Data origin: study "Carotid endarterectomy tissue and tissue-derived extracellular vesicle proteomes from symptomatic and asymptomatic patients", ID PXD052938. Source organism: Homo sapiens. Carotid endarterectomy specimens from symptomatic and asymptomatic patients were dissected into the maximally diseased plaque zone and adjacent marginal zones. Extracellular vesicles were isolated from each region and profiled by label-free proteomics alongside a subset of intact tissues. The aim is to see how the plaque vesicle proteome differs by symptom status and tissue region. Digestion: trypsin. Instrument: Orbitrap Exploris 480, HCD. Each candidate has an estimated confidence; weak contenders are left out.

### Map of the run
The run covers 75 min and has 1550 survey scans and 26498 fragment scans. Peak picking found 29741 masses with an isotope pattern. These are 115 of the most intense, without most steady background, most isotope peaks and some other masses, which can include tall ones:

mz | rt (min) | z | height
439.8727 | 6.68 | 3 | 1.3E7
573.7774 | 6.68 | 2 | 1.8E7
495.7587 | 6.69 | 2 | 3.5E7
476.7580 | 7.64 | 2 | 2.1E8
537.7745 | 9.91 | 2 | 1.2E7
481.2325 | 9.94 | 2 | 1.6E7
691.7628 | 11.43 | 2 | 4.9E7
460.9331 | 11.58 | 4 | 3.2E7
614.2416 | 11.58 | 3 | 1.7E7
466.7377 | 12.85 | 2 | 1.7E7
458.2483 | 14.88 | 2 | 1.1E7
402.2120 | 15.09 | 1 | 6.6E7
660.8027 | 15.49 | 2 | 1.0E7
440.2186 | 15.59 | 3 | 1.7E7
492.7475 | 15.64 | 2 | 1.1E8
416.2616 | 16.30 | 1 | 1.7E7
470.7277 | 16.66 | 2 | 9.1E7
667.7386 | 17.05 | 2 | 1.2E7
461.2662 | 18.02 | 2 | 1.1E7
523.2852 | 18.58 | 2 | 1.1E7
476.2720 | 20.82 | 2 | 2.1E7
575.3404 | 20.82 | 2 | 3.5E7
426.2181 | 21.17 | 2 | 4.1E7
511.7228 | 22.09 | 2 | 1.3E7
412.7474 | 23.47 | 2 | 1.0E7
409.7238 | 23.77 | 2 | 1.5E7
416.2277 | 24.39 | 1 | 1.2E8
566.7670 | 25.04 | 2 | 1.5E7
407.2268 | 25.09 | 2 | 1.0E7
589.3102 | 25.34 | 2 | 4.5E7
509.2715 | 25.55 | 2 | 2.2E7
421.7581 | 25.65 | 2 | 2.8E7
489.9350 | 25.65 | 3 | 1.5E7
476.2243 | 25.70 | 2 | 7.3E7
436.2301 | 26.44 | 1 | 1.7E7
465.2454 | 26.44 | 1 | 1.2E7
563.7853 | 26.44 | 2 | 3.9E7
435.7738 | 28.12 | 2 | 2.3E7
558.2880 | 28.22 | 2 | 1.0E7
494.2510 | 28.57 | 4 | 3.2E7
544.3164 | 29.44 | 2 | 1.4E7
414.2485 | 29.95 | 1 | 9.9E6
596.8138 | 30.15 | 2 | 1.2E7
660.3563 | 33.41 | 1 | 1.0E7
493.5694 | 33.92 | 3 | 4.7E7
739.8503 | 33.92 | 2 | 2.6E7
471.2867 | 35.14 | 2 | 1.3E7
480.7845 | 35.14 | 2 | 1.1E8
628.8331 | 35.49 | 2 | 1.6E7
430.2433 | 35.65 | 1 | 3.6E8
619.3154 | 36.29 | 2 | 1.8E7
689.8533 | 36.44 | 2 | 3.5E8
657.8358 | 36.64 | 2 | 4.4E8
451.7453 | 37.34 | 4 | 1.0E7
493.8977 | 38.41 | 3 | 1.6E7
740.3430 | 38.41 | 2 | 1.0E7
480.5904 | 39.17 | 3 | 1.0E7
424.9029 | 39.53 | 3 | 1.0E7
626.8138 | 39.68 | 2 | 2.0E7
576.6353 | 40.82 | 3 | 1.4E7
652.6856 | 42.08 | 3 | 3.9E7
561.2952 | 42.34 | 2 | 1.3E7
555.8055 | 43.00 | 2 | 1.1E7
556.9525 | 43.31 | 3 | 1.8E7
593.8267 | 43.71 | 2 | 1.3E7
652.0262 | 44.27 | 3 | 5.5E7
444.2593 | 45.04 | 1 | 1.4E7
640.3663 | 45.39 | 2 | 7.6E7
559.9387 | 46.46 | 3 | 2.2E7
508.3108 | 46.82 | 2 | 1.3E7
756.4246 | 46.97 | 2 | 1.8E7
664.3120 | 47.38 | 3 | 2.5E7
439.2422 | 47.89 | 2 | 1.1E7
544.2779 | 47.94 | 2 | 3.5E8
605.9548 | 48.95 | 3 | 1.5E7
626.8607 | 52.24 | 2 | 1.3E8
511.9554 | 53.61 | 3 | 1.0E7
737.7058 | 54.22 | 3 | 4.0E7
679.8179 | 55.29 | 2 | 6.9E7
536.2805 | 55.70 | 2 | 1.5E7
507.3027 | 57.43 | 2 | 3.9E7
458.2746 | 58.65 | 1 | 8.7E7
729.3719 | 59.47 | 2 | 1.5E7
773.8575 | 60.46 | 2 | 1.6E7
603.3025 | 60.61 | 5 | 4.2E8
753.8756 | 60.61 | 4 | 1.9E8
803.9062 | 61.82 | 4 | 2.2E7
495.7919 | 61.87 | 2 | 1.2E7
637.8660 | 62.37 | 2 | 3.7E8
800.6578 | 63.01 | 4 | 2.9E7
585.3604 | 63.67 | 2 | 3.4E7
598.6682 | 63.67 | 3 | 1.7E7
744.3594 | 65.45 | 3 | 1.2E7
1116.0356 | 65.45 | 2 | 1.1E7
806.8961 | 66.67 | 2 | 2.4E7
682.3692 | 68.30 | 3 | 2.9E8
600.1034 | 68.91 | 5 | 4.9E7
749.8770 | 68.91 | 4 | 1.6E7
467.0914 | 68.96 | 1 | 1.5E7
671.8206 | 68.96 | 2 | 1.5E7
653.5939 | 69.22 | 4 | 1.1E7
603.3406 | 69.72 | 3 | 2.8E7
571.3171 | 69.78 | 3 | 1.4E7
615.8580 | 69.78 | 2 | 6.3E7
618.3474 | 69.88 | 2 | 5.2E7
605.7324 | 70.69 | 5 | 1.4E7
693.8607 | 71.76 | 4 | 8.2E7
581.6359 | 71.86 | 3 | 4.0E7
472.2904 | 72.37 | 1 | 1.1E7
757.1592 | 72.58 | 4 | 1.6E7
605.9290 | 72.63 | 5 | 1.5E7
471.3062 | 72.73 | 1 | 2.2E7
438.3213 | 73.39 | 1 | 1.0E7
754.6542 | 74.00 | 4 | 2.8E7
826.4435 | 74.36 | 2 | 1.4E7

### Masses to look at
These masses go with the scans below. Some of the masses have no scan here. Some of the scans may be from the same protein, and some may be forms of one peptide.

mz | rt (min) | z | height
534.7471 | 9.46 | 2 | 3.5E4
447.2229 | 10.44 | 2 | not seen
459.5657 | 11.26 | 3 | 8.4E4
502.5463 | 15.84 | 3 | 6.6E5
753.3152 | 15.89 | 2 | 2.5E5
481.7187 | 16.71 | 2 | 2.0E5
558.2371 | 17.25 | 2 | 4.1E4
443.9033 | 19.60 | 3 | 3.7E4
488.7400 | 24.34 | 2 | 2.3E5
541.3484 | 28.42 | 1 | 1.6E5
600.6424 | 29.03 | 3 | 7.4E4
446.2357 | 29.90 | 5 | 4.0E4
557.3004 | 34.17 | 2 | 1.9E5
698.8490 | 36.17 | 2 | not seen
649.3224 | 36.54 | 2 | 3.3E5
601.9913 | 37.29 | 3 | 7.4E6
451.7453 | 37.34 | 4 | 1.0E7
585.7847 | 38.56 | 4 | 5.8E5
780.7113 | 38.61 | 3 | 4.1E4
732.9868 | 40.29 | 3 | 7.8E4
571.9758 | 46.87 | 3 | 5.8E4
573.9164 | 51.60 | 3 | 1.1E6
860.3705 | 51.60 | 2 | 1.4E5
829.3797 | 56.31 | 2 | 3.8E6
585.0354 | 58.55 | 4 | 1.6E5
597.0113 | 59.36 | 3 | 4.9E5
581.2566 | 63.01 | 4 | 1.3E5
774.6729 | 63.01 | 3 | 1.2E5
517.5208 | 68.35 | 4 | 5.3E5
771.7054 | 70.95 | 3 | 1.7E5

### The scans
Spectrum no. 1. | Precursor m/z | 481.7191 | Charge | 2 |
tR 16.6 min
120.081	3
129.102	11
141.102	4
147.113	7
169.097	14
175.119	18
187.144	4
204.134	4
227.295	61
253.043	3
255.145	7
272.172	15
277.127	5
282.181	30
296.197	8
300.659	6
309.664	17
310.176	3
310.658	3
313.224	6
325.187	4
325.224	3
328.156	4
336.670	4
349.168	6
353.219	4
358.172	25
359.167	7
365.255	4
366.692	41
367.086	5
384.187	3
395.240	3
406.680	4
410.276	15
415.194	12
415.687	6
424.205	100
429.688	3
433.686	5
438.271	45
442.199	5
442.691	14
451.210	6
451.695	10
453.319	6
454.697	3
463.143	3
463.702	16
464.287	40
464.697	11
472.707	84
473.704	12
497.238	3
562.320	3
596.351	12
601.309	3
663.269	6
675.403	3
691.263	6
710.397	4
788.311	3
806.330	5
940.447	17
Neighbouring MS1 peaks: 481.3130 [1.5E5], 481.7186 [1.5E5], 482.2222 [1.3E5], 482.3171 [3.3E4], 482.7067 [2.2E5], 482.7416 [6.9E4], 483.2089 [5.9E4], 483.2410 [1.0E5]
Peak labels: 175.119: y(1), 272.172: y(2), 596.351: y(5), 710.397: y(6), 253.043: b(2), 367.086: b(3), 691.263: b(6), 788.311: b(7), 255.145: y(2)-NH3, 663.269: a(6)
Proposed peptide: DDNPNLPR with a sodium ion in place of a proton (+21.982 Da); the site is not settled
Estimated confidence: unlikely, 25%

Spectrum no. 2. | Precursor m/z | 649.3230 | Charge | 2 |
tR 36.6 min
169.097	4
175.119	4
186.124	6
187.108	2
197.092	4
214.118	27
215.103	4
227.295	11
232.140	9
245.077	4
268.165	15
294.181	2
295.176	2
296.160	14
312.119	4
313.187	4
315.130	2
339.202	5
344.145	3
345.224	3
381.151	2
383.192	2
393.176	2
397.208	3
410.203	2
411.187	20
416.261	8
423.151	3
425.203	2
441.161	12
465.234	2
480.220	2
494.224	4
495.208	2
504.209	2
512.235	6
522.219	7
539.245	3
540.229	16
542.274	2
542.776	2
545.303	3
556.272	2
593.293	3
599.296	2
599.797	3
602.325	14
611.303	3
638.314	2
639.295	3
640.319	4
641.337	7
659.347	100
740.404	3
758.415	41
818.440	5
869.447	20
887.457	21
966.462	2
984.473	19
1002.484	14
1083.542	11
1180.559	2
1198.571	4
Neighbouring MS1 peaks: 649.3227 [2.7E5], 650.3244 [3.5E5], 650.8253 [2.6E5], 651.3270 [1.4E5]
Peak labels: 175.119: y(1), 416.261: y(3), 545.303: y(4), 758.415: y(7), 887.457: y(8), 411.187: b(4), 540.229: b(5), 740.404: y(7)-H2O, 869.447: y(8)-H2O, 393.176: b(4)-H2O, 522.219: b(5)-H2O, 383.192: a(4), 512.235: a(5), 640.319: p-H2O²⁺, 214.118: internal AAA
Proposed peptide: (pyro)-QGLEEAAAELQR
Estimated confidence: unlikely, 35%

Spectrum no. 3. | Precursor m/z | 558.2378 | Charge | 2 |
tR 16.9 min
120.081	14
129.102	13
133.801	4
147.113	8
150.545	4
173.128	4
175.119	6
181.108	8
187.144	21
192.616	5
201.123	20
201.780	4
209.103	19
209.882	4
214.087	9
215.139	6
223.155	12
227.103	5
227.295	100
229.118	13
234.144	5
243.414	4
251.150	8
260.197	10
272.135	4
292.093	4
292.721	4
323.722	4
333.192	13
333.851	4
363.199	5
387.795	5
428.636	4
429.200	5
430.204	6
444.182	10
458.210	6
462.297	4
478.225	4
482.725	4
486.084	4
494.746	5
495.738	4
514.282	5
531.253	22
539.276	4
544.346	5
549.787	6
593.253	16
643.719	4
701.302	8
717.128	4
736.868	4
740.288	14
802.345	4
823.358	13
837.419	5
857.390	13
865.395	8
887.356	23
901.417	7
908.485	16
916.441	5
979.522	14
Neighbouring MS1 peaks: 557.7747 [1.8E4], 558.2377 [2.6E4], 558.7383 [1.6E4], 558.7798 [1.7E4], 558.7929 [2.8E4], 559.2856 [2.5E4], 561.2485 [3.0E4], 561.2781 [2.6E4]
Peak labels: 175.119: y(1), 363.199: y(3), 478.225: y(4), 593.253: y(5), 740.288: y(6), 887.356: y(7), 444.182: y(7)²⁺, 229.118: b(2), 823.358: y(7)-CH4SO, 201.123: a(2), 120.081: immonium F
Proposed peptide: VEFM(ox)DDTSR
Estimated confidence: confident, 99%

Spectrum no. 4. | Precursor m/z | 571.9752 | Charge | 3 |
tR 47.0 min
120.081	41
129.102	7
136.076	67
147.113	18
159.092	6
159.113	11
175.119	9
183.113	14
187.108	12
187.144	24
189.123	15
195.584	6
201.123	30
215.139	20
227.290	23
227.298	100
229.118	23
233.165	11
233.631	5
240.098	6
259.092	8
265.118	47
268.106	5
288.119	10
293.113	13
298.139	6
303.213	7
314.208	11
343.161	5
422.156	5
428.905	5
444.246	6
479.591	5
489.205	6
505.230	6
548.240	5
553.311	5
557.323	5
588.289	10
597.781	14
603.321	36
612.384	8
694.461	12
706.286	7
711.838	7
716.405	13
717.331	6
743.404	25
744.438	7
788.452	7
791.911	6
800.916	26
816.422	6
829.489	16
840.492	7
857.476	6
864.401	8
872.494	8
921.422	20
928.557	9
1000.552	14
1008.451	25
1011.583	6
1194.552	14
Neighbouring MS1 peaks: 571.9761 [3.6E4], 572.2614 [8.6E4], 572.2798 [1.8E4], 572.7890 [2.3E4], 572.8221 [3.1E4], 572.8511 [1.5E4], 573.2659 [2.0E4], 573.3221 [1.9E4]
Peak labels: 147.113: y(1), 303.213: y(2), 744.438: y(6), 872.494: y(7), 1000.552: y(8), 557.323: y(9)²⁺, 743.404: y(13)²⁺, 800.916: y(14)²⁺, 229.118: b(2), 129.102: y(1)-H2O, 791.911: y(14)-H2O²⁺, 298.139: b(3)-H2O, 201.123: a(2)
Proposed peptide: LDSGDLLQQAQEIRK
Estimated confidence: confident, 99%

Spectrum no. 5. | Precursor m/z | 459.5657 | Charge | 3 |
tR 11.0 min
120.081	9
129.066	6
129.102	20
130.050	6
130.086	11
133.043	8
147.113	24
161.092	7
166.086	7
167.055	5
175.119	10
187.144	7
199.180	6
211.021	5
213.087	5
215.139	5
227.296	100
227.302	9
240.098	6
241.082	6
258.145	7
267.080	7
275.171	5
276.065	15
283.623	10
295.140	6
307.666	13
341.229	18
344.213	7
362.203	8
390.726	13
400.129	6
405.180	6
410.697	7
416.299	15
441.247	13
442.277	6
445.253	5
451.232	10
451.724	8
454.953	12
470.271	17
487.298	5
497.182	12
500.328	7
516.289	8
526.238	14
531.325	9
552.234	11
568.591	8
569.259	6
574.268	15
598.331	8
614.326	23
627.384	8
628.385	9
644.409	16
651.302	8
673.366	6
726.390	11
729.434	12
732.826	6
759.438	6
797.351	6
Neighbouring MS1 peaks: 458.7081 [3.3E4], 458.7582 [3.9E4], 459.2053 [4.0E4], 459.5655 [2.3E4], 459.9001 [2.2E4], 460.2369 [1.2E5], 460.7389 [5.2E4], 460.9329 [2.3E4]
Peak labels: 147.113: y(1), 552.234: y(4), 651.302: y(5), 341.229: b(3), 470.271: b(4), 598.331: b(5), 726.390: b(6), 129.102: y(1)-H2O, 130.086: y(1)-NH3, 405.180: y(3)-H2O, 442.277: a(4)
Proposed peptide: RALEQQVEEM(ox)K
Estimated confidence: confident, 99%

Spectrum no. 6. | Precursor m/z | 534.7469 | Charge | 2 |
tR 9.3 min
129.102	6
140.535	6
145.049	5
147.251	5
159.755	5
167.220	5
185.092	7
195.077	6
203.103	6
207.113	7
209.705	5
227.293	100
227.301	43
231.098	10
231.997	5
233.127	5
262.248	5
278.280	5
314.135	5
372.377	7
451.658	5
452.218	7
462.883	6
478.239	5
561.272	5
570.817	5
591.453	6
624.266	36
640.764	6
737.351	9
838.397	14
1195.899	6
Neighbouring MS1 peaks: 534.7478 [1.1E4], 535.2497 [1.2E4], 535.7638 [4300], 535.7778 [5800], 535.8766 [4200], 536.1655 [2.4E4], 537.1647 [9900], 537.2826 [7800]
Peak labels: 452.218: y(4), 624.266: y(6), 737.351: y(7), 838.397: y(8), 231.098: b(2), 129.102: y(1)-H2O, 314.135: b(3)-H2O, 203.103: a(2)
Proposed peptide: ETTLGDM(ox)TGK
Estimated confidence: probable, 90%

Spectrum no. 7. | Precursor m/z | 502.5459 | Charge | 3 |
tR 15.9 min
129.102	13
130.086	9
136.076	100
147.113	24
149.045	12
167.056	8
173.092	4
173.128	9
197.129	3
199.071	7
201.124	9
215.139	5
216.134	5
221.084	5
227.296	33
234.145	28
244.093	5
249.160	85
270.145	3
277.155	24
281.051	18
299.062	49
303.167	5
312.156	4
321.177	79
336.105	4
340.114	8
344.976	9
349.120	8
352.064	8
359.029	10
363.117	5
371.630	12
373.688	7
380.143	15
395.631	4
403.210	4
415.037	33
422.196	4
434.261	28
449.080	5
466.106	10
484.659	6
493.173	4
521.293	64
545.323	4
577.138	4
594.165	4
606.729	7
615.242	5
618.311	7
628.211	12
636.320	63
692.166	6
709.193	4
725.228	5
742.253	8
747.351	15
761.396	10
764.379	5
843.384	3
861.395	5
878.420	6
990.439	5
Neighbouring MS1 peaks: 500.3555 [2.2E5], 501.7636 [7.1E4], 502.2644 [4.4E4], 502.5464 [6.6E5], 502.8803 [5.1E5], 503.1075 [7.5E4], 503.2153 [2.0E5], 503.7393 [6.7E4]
Peak labels: 147.113: y(1), 234.145: y(2), 321.177: y(3), 434.261: y(4), 521.293: y(5), 636.320: y(6), 764.379: y(7), 878.420: y(8), 615.242: y(10)²⁺, 277.155: b(2), 628.211: b(4), 742.253: b(5), 129.102: y(1)-H2O, 130.086: y(1)-NH3, 216.134: y(2)-H2O, 303.167: y(3)-H2O, 618.311: y(6)-H2O, 747.351: y(7)-NH3, 373.688: y(7)-H2O²⁺, 861.395: y(8)-NH3, 990.439: y(9)-NH3, 606.729: y(10)-NH3²⁺, 725.228: b(5)-NH3, 249.160: a(2), 173.128: internal SI-CO, 201.124: internal SI, 244.093: internal EN, 336.105: internal IC(cys), 352.064: internal C(cys)E, 466.106: internal C(cys)EN, 594.165: internal C(cys)ENQ, 136.076: immonium Y
Proposed peptide: YIC(cys)ENQDSISSK
Estimated confidence: probable, 90%

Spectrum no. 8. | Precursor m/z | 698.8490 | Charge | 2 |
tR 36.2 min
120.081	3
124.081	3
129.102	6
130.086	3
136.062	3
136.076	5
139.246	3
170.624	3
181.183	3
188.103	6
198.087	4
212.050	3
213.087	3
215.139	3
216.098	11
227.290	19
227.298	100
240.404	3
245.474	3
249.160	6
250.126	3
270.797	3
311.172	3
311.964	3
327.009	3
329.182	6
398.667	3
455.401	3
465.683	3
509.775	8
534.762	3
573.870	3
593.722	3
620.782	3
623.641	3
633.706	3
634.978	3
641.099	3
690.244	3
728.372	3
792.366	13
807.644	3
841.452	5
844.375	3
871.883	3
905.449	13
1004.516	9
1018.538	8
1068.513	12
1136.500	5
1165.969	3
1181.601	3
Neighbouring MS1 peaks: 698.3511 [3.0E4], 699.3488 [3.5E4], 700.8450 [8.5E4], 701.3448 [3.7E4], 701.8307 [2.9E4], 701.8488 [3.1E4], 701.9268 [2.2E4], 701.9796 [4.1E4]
Peak labels: 792.366: y(6), 905.449: y(7), 1068.513: y(8), 534.762: y(8)²⁺, 1181.601: y(9), 216.098: b(2), 329.182: b(3), 728.372: y(6)-CH4SO, 841.452: y(7)-CH4SO, 1004.516: y(8)-CH4SO, 198.087: b(2)-H2O, 311.172: b(3)-H2O, 188.103: a(2), 136.076: immonium Y
Proposed peptide: NTLYLQM(ox)N(deam)NLR
Estimated confidence: unlikely, 25%
Not ruled out: NTLYLQ(deam)M(ox)NNLR (unlikely, 25%); NTLYLQM(ox)NN(deam)LR (unlikely, 10%)

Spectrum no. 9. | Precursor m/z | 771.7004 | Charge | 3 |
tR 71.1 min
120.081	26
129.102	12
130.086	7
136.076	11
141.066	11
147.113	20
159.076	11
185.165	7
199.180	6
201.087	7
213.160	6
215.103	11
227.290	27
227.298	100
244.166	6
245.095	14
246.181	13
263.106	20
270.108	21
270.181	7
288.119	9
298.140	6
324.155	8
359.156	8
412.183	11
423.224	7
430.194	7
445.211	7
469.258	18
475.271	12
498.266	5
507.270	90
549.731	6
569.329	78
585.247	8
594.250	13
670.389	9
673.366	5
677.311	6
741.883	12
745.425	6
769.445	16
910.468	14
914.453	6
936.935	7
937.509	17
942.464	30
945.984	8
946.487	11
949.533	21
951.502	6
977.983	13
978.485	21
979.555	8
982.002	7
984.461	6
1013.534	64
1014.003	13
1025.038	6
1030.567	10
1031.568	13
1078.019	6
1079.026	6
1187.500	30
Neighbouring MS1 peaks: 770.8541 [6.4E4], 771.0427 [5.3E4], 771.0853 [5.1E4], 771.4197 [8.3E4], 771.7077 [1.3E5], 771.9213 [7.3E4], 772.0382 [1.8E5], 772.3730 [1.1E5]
Peak labels: 147.113: y(1), 246.181: y(2), 569.329: y(5), 769.445: y(7), 1013.534: y(9), 507.270: y(9)²⁺, 942.464: y(17)²⁺, 977.983: y(18)²⁺, 1078.019: y(20)²⁺, 159.076: b(2), 288.119: b(3), 359.156: b(4), 430.194: b(5), 129.102: y(1)-H2O, 130.086: y(1)-NH3, 949.533: y(9)-CH4SO, 475.271: y(9)-CH4SO²⁺, 498.266: y(9)-H2O²⁺, 141.066: b(2)-H2O, 270.108: b(3)-H2O, 412.183: b(5)-H2O, 201.087: internal EA, 245.095: internal PM(ox), 324.155: internal PPE, 423.224: internal PPEV, 445.211: internal IPM(ox)S, 120.081: immonium F, 978.485: y(18)²⁺+i
Proposed peptide: GTEAAGAMFLEAIPM(ox)SIPPEVK, carrying a potassium ion in place of a proton (+37.956 Da) at an undetermined site
Estimated confidence: unlikely, 35%

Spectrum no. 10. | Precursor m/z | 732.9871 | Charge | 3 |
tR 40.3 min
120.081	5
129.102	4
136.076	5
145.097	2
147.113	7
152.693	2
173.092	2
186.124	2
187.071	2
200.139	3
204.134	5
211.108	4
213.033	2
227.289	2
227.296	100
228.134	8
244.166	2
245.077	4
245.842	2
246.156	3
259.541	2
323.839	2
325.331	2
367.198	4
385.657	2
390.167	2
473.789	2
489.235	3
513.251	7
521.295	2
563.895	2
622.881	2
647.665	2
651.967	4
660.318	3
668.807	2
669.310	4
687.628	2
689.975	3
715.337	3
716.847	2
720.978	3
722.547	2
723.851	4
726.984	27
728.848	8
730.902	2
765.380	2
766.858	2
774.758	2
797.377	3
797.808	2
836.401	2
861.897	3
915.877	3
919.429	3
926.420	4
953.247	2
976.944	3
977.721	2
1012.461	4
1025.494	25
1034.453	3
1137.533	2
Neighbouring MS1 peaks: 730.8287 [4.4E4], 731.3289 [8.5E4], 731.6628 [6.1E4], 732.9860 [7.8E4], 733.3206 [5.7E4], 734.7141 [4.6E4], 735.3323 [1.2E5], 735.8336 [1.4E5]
Peak labels: 147.113: y(1), 204.134: y(2), 367.198: y(3), 660.318: y(10)²⁺, 728.848: y(11)²⁺, 797.377: y(12)²⁺, 861.897: y(13)²⁺, 926.420: y(14)²⁺, 976.944: y(15)²⁺, 1034.453: y(16)²⁺, 689.975: y(16)³⁺, 245.077: b(2), 915.877: b(14)²⁺, 129.102: y(1)-H2O, 186.124: y(2)-H2O, 726.984: p-H2O³⁺, 120.081: immonium F, 136.076: immonium Y
Proposed peptide: EDTEEHHLRDYFEEYGK
Estimated confidence: confident, 99%

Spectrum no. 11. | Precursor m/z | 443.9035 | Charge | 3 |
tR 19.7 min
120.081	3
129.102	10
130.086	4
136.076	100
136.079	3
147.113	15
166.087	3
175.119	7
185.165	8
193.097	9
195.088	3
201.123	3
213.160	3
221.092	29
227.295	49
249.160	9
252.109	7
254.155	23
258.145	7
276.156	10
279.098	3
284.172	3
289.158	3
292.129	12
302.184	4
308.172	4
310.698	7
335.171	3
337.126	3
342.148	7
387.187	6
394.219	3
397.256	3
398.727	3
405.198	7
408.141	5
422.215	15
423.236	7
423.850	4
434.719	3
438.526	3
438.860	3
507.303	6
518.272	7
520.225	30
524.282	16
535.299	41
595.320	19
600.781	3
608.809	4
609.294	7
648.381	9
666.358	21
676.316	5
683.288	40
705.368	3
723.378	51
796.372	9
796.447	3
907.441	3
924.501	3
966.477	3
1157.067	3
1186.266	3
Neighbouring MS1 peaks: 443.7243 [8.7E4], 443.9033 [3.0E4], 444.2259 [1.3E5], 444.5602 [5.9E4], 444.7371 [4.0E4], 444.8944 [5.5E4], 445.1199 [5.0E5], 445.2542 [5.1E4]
Peak labels: 147.113: y(1), 284.172: y(2), 397.256: y(3), 796.447: y(6), 398.727: y(6)²⁺, 924.501: y(8), 608.809: y(10)²⁺, 129.102: y(1)-H2O, 130.086: y(1)-NH3, 518.272: y(9)-H2O²⁺, 249.160: a(2), 292.129: internal GAY, 136.076: immonium Y
Proposed peptide: IYEGAYHVLHK
Estimated confidence: confident, 99%
Further peaks fit a co-eluting peptide: INHGILYDEEK (3+, m/z 444.23): 276.156: y(2), 405.198: y(3), 422.215: b(4), 520.225: y(4), 535.299: b(5), 648.381: b(6), 683.288: y(5), 796.372: y(6), 966.477: y(8)

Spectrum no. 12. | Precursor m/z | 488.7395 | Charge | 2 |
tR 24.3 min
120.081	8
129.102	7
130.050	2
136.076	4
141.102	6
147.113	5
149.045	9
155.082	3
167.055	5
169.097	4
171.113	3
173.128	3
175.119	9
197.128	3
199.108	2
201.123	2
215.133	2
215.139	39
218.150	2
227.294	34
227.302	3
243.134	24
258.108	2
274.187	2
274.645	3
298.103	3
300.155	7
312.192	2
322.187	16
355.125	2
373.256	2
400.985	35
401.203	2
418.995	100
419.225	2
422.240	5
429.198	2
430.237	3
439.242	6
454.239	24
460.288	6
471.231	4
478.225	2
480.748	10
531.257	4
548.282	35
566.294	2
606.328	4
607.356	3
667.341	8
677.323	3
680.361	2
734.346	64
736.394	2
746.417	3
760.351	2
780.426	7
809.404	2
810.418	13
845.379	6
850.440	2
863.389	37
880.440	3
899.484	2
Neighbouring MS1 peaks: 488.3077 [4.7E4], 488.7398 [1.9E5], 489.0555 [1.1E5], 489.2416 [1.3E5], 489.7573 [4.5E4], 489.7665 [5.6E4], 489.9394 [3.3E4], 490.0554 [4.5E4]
Peak labels: 175.119: y(1), 322.187: y(2), 548.282: y(4), 274.645: y(4)²⁺, 677.323: y(5), 734.346: y(6), 863.389: y(7), 243.134: b(2), 300.155: b(3), 429.198: b(4), 531.257: y(4)-NH3, 845.379: y(7)-H2O, 215.139: a(2), 401.203: a(4), 120.081: immonium F
Proposed peptide: IEGEPEFR
Estimated confidence: confident, 99%

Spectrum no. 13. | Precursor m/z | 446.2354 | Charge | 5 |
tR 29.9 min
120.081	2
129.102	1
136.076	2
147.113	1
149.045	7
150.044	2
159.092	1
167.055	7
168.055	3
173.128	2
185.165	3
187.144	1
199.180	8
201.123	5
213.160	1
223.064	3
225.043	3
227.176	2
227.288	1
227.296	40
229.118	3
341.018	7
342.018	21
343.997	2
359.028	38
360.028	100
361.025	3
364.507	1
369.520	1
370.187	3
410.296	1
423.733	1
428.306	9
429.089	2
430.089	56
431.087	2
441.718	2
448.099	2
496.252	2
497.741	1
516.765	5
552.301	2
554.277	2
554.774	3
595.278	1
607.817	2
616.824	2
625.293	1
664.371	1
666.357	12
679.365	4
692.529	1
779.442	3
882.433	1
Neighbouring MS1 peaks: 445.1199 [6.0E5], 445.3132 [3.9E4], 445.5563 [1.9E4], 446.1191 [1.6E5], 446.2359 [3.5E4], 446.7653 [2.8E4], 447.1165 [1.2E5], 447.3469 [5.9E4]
Peak labels: 147.113: y(1), 496.252: y(4), 625.293: y(5), 882.433: y(8), 441.718: y(8)²⁺, 423.733: b(8)²⁺, 516.765: b(10)²⁺, 616.824: b(12)²⁺, 129.102: y(1)-H2O, 607.817: b(12)-H2O²⁺
Proposed peptide: AVRVPGHEEGVTISGLEPDHK
Estimated confidence: probable, 90%

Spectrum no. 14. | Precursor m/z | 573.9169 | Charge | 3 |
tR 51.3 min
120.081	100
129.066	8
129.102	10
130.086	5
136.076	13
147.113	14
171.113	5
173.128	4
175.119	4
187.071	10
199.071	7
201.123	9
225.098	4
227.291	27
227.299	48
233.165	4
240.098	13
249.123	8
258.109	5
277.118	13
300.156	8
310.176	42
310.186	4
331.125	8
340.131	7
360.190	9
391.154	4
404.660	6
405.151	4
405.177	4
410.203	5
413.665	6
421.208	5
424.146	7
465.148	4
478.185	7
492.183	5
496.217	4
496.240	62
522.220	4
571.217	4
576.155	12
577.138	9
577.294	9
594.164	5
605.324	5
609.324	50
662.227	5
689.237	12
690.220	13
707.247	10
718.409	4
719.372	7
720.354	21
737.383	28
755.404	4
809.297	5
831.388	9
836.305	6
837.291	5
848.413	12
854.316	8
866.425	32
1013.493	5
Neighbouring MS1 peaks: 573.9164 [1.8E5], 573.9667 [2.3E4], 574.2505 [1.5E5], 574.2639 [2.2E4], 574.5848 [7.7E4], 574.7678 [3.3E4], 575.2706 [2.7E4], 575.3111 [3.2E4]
Peak labels: 147.113: y(1), 310.176: y(2), 496.240: y(4), 609.324: y(5), 737.383: y(6), 866.425: y(7), 1013.493: y(8), 594.164: b(4), 707.247: b(5), 854.316: b(6), 129.102: y(1)-H2O, 130.086: y(1)-NH3, 421.208: y(3)-H2O, 719.372: y(6)-H2O, 720.354: y(6)-NH3, 360.190: y(6)-H2O²⁺, 848.413: y(7)-H2O, 225.098: b(2)-H2O, 576.155: b(4)-H2O, 577.138: b(4)-NH3, 689.237: b(5)-H2O, 690.220: b(5)-NH3, 836.305: b(6)-H2O, 837.291: b(6)-NH3, 171.113: internal LG, 187.071: internal GE, 240.098: internal EQ-H2O, 249.123: internal FE-CO, 258.109: internal EQ, 277.118: internal FE, 300.156: internal LGE, 405.177: internal FEQ, 465.148: internal C(cys)EL, 120.081: immonium F, 136.076: immonium Y
Proposed peptide: QNC(cys)ELFEQLGEYK
Estimated confidence: probable, 90%

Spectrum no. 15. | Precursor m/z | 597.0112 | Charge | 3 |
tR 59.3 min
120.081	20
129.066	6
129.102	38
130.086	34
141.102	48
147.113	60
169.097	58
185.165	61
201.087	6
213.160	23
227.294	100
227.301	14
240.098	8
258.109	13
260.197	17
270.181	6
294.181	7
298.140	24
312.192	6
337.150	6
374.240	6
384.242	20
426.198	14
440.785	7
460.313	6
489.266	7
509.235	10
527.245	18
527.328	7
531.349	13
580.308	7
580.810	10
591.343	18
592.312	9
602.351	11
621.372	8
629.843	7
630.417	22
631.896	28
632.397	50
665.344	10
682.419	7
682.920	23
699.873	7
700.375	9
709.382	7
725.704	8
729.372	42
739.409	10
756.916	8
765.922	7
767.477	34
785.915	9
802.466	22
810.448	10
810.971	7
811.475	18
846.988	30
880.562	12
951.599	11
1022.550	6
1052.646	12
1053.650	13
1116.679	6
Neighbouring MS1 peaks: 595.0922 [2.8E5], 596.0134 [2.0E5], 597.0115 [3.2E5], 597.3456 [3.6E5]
Peak labels: 147.113: y(1), 260.197: y(2), 460.313: y(4), 531.349: y(5), 630.417: y(6), 767.477: y(7), 384.242: y(7)²⁺, 880.562: y(8), 440.785: y(8)²⁺, 951.599: y(9), 1052.646: y(10), 631.896: y(12)²⁺, 682.419: y(13)²⁺, 810.971: y(15)²⁺, 169.097: b(2), 298.140: b(3), 426.198: b(4), 527.245: b(5), 1022.550: b(10), 580.308: b(11)²⁺, 629.843: b(12)²⁺, 129.102: y(1)-H2O, 130.086: y(1)-NH3, 509.235: b(5)-H2O, 699.873: b(14)-H2O²⁺, 141.102: a(2), 201.087: internal AE, 240.098: internal EQ-H2O, 258.109: internal EQ, 294.181: internal TPL-H2O, 312.192: internal TPL, 700.375: b(14)-H2O²⁺+i, 1053.650: y(10)+i
Proposed peptide: PAEQTPLTALHVASLIK
Estimated confidence: confident, 99%

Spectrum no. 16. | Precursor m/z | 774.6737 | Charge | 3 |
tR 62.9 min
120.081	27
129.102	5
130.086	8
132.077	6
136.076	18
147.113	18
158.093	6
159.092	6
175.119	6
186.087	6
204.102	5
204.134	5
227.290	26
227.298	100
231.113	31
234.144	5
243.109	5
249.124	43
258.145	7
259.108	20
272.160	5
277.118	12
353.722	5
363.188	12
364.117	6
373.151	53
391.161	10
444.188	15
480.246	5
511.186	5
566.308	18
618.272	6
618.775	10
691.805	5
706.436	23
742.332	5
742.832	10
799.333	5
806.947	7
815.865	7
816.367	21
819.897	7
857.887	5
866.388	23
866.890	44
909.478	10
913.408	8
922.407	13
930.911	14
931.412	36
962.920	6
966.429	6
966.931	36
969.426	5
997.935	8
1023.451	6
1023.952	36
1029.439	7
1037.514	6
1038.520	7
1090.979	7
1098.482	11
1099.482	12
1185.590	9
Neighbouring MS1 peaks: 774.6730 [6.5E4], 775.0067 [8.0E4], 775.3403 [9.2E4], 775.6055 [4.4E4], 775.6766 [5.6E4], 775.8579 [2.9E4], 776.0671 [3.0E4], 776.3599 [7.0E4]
Peak labels: 147.113: y(1), 363.188: y(3), 799.333: y(6), 1098.482: y(9), 618.272: y(10)²⁺, 691.805: y(11)²⁺, 742.332: y(12)²⁺, 815.865: y(13)²⁺, 866.388: y(14)²⁺, 930.911: y(15)²⁺, 966.429: y(16)²⁺, 1023.451: y(17)²⁺, 277.118: b(2), 391.161: b(3), 129.102: y(1)-H2O, 130.086: y(1)-NH3, 258.145: y(2)-H2O, 259.108: b(2)-H2O, 373.151: b(3)-H2O, 444.188: b(4)-H2O, 249.124: a(2), 120.081: immonium F, 866.890: y(14)²⁺+i, 1099.482: y(9)+i
Proposed peptide: EFNAETFTFHADIC(cys)TLSEK
Estimated confidence: probable, 85%

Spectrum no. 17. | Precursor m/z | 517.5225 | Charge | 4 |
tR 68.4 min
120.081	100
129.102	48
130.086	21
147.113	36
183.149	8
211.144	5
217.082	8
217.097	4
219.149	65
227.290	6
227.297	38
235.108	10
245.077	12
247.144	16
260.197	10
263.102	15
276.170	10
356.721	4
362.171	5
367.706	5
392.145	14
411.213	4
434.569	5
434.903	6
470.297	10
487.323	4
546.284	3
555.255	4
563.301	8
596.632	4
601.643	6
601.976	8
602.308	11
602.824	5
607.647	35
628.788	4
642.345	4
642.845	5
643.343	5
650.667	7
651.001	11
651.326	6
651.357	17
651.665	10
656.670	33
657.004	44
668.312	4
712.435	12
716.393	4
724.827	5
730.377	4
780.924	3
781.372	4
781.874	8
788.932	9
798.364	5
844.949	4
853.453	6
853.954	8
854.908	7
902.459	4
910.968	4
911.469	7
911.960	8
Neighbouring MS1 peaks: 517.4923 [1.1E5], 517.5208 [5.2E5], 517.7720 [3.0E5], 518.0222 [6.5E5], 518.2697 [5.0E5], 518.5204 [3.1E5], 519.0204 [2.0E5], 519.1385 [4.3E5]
Peak labels: 147.113: y(1), 260.197: y(2), 487.323: y(4), 712.435: y(6), 356.721: y(6)²⁺, 546.284: y(9)²⁺, 651.357: y(11)²⁺, 788.932: y(13)²⁺, 853.453: y(14)²⁺, 910.968: y(15)²⁺, 607.647: y(15)³⁺, 656.670: y(16)³⁺, 247.144: b(2), 362.171: b(3), 129.102: y(1)-H2O, 130.086: y(1)-NH3, 470.297: y(4)-NH3, 642.345: y(11)-H2O²⁺, 642.845: y(11)-NH3²⁺, 844.949: y(14)-NH3²⁺, 902.459: y(15)-NH3²⁺, 781.874: b(13)-H2O²⁺, 219.149: a(2), 183.149: internal PL-CO, 211.144: internal PL, 217.082: internal DE-CO, 235.108: internal FD-CO, 245.077: internal DE, 263.102: internal FD, 276.170: internal FK, 392.145: internal FDE, 120.081: immonium F, 643.343: y(11)-NH3²⁺+i, 657.004: y(16)³⁺+i, 853.954: y(14)²⁺+i, 911.469: y(15)²⁺+i
Proposed peptide: VFDEFKPLVEEPQNLIK with a sodium ion in place of a proton (+21.982 Da); the site is not settled
Estimated confidence: probable, 90%

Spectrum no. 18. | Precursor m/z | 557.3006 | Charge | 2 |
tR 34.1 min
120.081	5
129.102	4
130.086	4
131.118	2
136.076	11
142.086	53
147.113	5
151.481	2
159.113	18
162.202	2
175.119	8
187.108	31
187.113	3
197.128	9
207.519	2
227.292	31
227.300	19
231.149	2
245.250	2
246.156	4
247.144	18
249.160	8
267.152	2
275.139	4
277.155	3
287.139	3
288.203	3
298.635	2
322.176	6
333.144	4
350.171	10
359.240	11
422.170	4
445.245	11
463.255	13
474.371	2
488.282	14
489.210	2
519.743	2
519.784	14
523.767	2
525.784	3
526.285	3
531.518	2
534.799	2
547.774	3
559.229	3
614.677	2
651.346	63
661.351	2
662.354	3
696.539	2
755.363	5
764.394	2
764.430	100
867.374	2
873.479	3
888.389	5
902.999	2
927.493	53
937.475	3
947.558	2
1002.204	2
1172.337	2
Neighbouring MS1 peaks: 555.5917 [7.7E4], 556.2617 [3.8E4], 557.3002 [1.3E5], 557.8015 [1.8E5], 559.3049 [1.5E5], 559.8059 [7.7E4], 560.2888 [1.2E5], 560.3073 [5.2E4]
Peak labels: 175.119: y(1), 246.156: y(2), 359.240: y(3), 488.282: y(4), 651.346: y(5), 764.430: y(6), 927.493: y(7), 350.171: b(2), 463.255: b(3), 755.363: b(5), 333.144: b(2)-NH3, 445.245: b(3)-H2O, 159.113: a(1), 322.176: a(2), 249.160: internal YL-CO, 277.155: internal YL, 136.076: immonium Y
Proposed peptide: K(cm)YLYEIAR
Estimated confidence: likely, 75%

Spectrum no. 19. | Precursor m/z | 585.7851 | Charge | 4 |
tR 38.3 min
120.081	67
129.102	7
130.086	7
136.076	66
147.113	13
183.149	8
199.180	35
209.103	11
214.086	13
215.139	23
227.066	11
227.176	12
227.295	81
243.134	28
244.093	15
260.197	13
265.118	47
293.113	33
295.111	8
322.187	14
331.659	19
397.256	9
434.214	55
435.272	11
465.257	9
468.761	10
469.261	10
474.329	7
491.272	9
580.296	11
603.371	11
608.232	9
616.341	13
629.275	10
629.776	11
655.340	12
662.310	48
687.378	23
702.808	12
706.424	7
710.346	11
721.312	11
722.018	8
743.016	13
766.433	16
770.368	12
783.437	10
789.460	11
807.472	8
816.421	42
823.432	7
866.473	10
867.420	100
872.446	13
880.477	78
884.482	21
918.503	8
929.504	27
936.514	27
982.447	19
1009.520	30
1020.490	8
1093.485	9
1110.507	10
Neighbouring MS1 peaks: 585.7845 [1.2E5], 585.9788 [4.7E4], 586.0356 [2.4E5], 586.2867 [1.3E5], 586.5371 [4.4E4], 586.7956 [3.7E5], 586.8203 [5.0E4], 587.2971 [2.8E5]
Peak labels: 147.113: y(1), 260.197: y(2), 397.256: y(3), 655.340: y(5), 770.368: y(6), 867.420: y(7), 434.214: y(7)²⁺, 982.447: y(8), 1110.507: y(9), 629.275: y(10)²⁺, 702.808: y(11)²⁺, 743.016: y(19)³⁺, 227.176: b(2), 435.272: b(4), 706.424: b(7), 807.472: b(8), 936.514: b(9), 468.761: b(9)²⁺, 129.102: y(1)-H2O, 130.086: y(1)-NH3, 1093.485: y(9)-NH3, 789.460: b(8)-H2O, 918.503: b(9)-H2O, 199.180: a(2), 322.187: internal LAH, 608.232: internal PDEEH, 721.312: internal PDEEHL, 120.081: immonium F, 469.261: b(9)²⁺+i, 629.776: y(10)²⁺+i
Proposed peptide: ILAHLTGTEFM(ox)QDPDEEHLK
Estimated confidence: confident, 99%

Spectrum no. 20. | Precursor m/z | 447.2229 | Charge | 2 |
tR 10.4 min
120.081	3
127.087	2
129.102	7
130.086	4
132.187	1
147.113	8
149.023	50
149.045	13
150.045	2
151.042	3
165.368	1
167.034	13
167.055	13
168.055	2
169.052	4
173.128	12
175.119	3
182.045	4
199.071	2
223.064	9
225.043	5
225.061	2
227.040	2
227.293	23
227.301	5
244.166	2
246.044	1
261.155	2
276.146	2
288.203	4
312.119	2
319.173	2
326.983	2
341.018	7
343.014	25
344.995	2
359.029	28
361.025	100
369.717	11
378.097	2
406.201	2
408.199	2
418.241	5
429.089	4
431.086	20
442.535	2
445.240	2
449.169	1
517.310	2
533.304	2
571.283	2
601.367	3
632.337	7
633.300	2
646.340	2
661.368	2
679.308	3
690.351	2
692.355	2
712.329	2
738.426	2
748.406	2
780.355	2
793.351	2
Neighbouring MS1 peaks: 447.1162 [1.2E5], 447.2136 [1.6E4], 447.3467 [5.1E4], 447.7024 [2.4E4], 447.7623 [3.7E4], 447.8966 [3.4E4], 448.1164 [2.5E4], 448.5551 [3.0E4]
Peak labels: -
Proposed peptide: unknown
A peptide near this m/z would explain some peaks: DM(ox)DVVSGR (2+, m/z 447.70): 175.119: y(1), 319.173: y(3), 378.097: b(3), 418.241: y(4), 517.310: y(5), 632.337: y(6)

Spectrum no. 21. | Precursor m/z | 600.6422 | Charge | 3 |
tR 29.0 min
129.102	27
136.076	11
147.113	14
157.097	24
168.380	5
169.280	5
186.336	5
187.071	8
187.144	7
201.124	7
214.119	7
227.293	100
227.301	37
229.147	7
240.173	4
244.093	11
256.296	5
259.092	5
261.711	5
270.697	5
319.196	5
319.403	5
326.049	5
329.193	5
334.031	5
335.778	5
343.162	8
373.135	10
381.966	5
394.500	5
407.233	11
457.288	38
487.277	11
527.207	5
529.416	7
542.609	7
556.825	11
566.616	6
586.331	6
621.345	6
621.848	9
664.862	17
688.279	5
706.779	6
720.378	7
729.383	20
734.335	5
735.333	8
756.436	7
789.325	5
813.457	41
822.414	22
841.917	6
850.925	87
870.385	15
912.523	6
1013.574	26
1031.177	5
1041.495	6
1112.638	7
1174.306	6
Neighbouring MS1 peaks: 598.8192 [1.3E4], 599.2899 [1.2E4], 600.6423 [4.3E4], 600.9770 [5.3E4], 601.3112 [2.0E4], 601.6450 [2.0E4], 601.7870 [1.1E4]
Peak labels: 147.113: y(1), 457.288: y(4), 229.147: y(4)²⁺, 586.331: y(5), 756.436: y(7), 813.457: y(8), 407.233: y(8)²⁺, 912.523: y(9), 1013.574: y(10), 1112.638: y(11), 556.825: y(11)²⁺, 621.345: y(12)²⁺, 664.862: y(13)²⁺, 729.383: y(14)²⁺, 822.414: y(16)²⁺, 850.925: y(17)²⁺, 157.097: b(2), 214.119: b(3), 343.162: b(4), 688.279: b(7), 720.378: y(14)-H2O²⁺, 841.917: y(17)-H2O²⁺, 870.385: b(9)-H2O, 129.102: a(2), 187.071: internal GE, 201.124: internal VT, 244.093: internal GGE, 259.092: internal EE, 373.135: internal GGEE, 621.848: y(12)²⁺+i
Proposed peptide: VGGEESEVTVGGLEPGRK
Estimated confidence: confident, 99%

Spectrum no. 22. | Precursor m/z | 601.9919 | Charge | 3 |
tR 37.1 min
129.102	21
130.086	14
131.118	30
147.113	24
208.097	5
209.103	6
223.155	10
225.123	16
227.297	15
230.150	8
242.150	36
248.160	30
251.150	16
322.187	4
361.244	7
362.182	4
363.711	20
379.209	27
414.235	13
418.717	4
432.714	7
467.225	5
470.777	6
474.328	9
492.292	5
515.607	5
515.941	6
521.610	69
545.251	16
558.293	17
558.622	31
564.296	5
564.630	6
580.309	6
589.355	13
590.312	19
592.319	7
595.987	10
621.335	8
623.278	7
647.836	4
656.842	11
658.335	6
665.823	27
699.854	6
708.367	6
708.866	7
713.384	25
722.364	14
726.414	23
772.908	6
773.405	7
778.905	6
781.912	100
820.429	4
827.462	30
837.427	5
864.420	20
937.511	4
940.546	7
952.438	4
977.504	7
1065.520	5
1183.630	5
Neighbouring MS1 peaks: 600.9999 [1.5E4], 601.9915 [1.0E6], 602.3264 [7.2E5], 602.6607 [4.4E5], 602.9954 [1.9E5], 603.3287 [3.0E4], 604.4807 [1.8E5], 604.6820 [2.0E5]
Peak labels: 147.113: y(1), 248.160: y(2), 361.244: y(3), 474.328: y(4), 589.355: y(5), 726.414: y(6), 363.711: y(6)²⁺, 827.462: y(7), 414.235: y(7)²⁺, 940.546: y(8), 470.777: y(8)²⁺, 1183.630: y(10), 592.319: y(10)²⁺, 656.842: y(11)²⁺, 713.384: y(12)²⁺, 781.912: y(13)²⁺, 521.610: y(13)³⁺, 564.296: y(14)³⁺, 242.150: b(2), 379.209: b(3), 492.292: b(4), 621.335: b(5), 864.420: b(7), 432.714: b(7)²⁺, 977.504: b(8), 665.823: b(11)²⁺, 722.364: b(12)²⁺, 778.905: b(13)²⁺, 129.102: y(1)-H2O, 130.086: y(1)-NH3, 230.150: y(2)-H2O, 647.836: y(11)-H2O²⁺, 772.908: y(13)-H2O²⁺, 773.405: y(13)-NH3²⁺, 837.427: y(14)-NH3²⁺, 225.123: b(2)-NH3, 362.182: b(3)-NH3, 820.429: b(14)-H2O²⁺, 595.987: p-H2O³⁺, 223.155: internal HL-CO, 251.150: internal HL, 467.225: internal LTHD, 564.630: y(14)³⁺+i
Proposed peptide: LQHLENELTHDIITK
Estimated confidence: confident, 99%

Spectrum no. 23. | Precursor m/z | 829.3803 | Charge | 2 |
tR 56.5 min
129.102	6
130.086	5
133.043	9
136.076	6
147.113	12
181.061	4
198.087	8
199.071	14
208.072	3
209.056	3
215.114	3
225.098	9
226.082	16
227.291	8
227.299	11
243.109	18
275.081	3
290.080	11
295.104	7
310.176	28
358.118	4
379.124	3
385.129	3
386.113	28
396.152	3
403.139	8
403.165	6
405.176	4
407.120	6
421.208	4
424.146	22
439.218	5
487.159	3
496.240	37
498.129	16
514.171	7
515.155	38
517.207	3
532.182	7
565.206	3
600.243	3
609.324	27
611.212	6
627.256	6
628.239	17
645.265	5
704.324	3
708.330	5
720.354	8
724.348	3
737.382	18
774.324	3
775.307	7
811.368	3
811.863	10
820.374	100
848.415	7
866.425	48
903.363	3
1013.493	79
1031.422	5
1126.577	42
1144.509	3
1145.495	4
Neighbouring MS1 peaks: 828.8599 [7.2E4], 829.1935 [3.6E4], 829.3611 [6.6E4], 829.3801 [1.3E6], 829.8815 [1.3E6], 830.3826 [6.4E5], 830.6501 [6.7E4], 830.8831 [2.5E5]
Compared with scan 14, the neutral mass is about 61.98 Da lighter. The peaks in common include scan 14's y(1), y(2), y(4), y(5), y(6), y(7) and y(8). Moved by the same mass: scan 14's b(4) to 532.182, b(5) to 645.265.
Peak labels: 147.113: y(1), 310.176: y(2), 439.218: y(3), 496.240: y(4), 609.324: y(5), 737.382: y(6), 866.425: y(7), 1013.493: y(8), 1126.577: y(9), 708.330: y(11)²⁺, 243.109: b(2), 403.139: b(3), 532.182: b(4), 645.265: b(5), 129.102: y(1)-H2O, 130.086: y(1)-NH3, 421.208: y(3)-H2O, 720.354: y(6)-NH3, 848.415: y(7)-H2O, 225.098: b(2)-H2O, 226.082: b(2)-NH3, 385.129: b(3)-H2O, 386.113: b(3)-NH3, 514.171: b(4)-H2O, 515.155: b(4)-NH3, 627.256: b(5)-H2O, 628.239: b(5)-NH3, 774.324: b(6)-H2O, 775.307: b(6)-NH3, 903.363: b(7)-H2O, 1031.422: b(8)-H2O, 1144.509: b(9)-H2O, 1145.495: b(9)-NH3, 215.114: a(2), 820.374: p-H2O²⁺, 275.081: internal NC(cam), 290.080: internal C(cam)E, 403.165: internal C(cam)EL, 405.176: internal FEQ, 517.207: internal NC(cam)EL, 133.043: immonium C(cam), 136.076: immonium Y
Proposed peptide: QNC(cam)ELFEQLGEYK
Estimated confidence: confident, 99%

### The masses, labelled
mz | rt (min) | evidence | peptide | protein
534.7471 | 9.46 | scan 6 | ETTLGDM(ox)TGK | GPLD1
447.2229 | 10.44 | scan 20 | unassigned | -
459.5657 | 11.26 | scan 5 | RALEQQVEEM(ox)K | MYH9
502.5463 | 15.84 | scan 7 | YIC(cys)ENQDSISSK | ALB
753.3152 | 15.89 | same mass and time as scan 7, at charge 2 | YIC(cys)ENQDSISSK | ALB
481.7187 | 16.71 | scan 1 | DDNPNLPR plus a sodium ion in place of a proton (+21.982 Da), site not determined (only a guess) | ALB, if the peptide is right
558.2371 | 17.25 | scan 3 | VEFM(ox)DDTSR | RPS28
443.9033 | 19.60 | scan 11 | IYEGAYHVLHK | MGLL
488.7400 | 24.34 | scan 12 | IEGEPEFR | POSTN
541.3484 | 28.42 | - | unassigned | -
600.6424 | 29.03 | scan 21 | VGGEESEVTVGGLEPGRK | TNXB
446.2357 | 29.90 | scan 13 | AVRVPGHEEGVTISGLEPDHK | TNXB
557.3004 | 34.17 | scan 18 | K(cm)YLYEIAR (uncertain) | ALB, if the peptide is right
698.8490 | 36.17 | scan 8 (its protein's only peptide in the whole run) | NTLYLQM(ox)N(deam)NLR (only a guess) | IGHV3-38, if the peptide is right (rests on one peptide)
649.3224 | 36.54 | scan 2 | (pyro)-QGLEEAAAELQR (only a guess) | -
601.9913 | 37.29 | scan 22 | LQHLENELTHDIITK | SERPINA1
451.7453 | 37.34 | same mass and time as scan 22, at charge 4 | LQHLENELTHDIITK | SERPINA1
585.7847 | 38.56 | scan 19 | ILAHLTGTEFM(ox)QDPDEEHLK | PDLIM7
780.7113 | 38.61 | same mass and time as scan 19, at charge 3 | ILAHLTGTEFM(ox)QDPDEEHLK | PDLIM7
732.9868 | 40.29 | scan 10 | EDTEEHHLRDYFEEYGK | HNRNPA2B1
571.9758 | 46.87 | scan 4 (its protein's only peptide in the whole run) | LDSGDLLQQAQEIRK | NAPRT (rests on one peptide)
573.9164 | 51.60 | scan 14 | QNC(cys)ELFEQLGEYK | ALB
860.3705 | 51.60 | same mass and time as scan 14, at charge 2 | QNC(cys)ELFEQLGEYK | ALB
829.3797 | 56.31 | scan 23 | QNC(cam)ELFEQLGEYK | ALB
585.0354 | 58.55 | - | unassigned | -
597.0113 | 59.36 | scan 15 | PAEQTPLTALHVASLIK | ALDH1A1
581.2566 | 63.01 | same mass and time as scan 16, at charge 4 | EFNAETFTFHADIC(cys)TLSEK | ALB
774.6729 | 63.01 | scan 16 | EFNAETFTFHADIC(cys)TLSEK | ALB
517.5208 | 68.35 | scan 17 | VFDEFKPLVEEPQNLIK, carrying a sodium ion in place of a proton (+21.982 Da) at an undetermined site | ALB
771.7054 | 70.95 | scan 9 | GTEAAGAMFLEAIPM(ox)SIPPEVK with a potassium ion in place of a proton (+37.956 Da); the site is not settled (only a guess) | SERPINA1, if the peptide is right

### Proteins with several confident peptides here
- Scans 7, 14, 16, 17 and 23: 4 peptides of Albumin (ALB, P02768). These scans cover residues 287-298, 397-426 and 525-543 of its 609 residues. Scans 1 and 18 may belong here too.
- Scans 13 and 21: 2 peptides of Tenascin-X (TNXB, P22105). These scans cover residues 2030-2050 and 2141-2158 of its 4244 residues.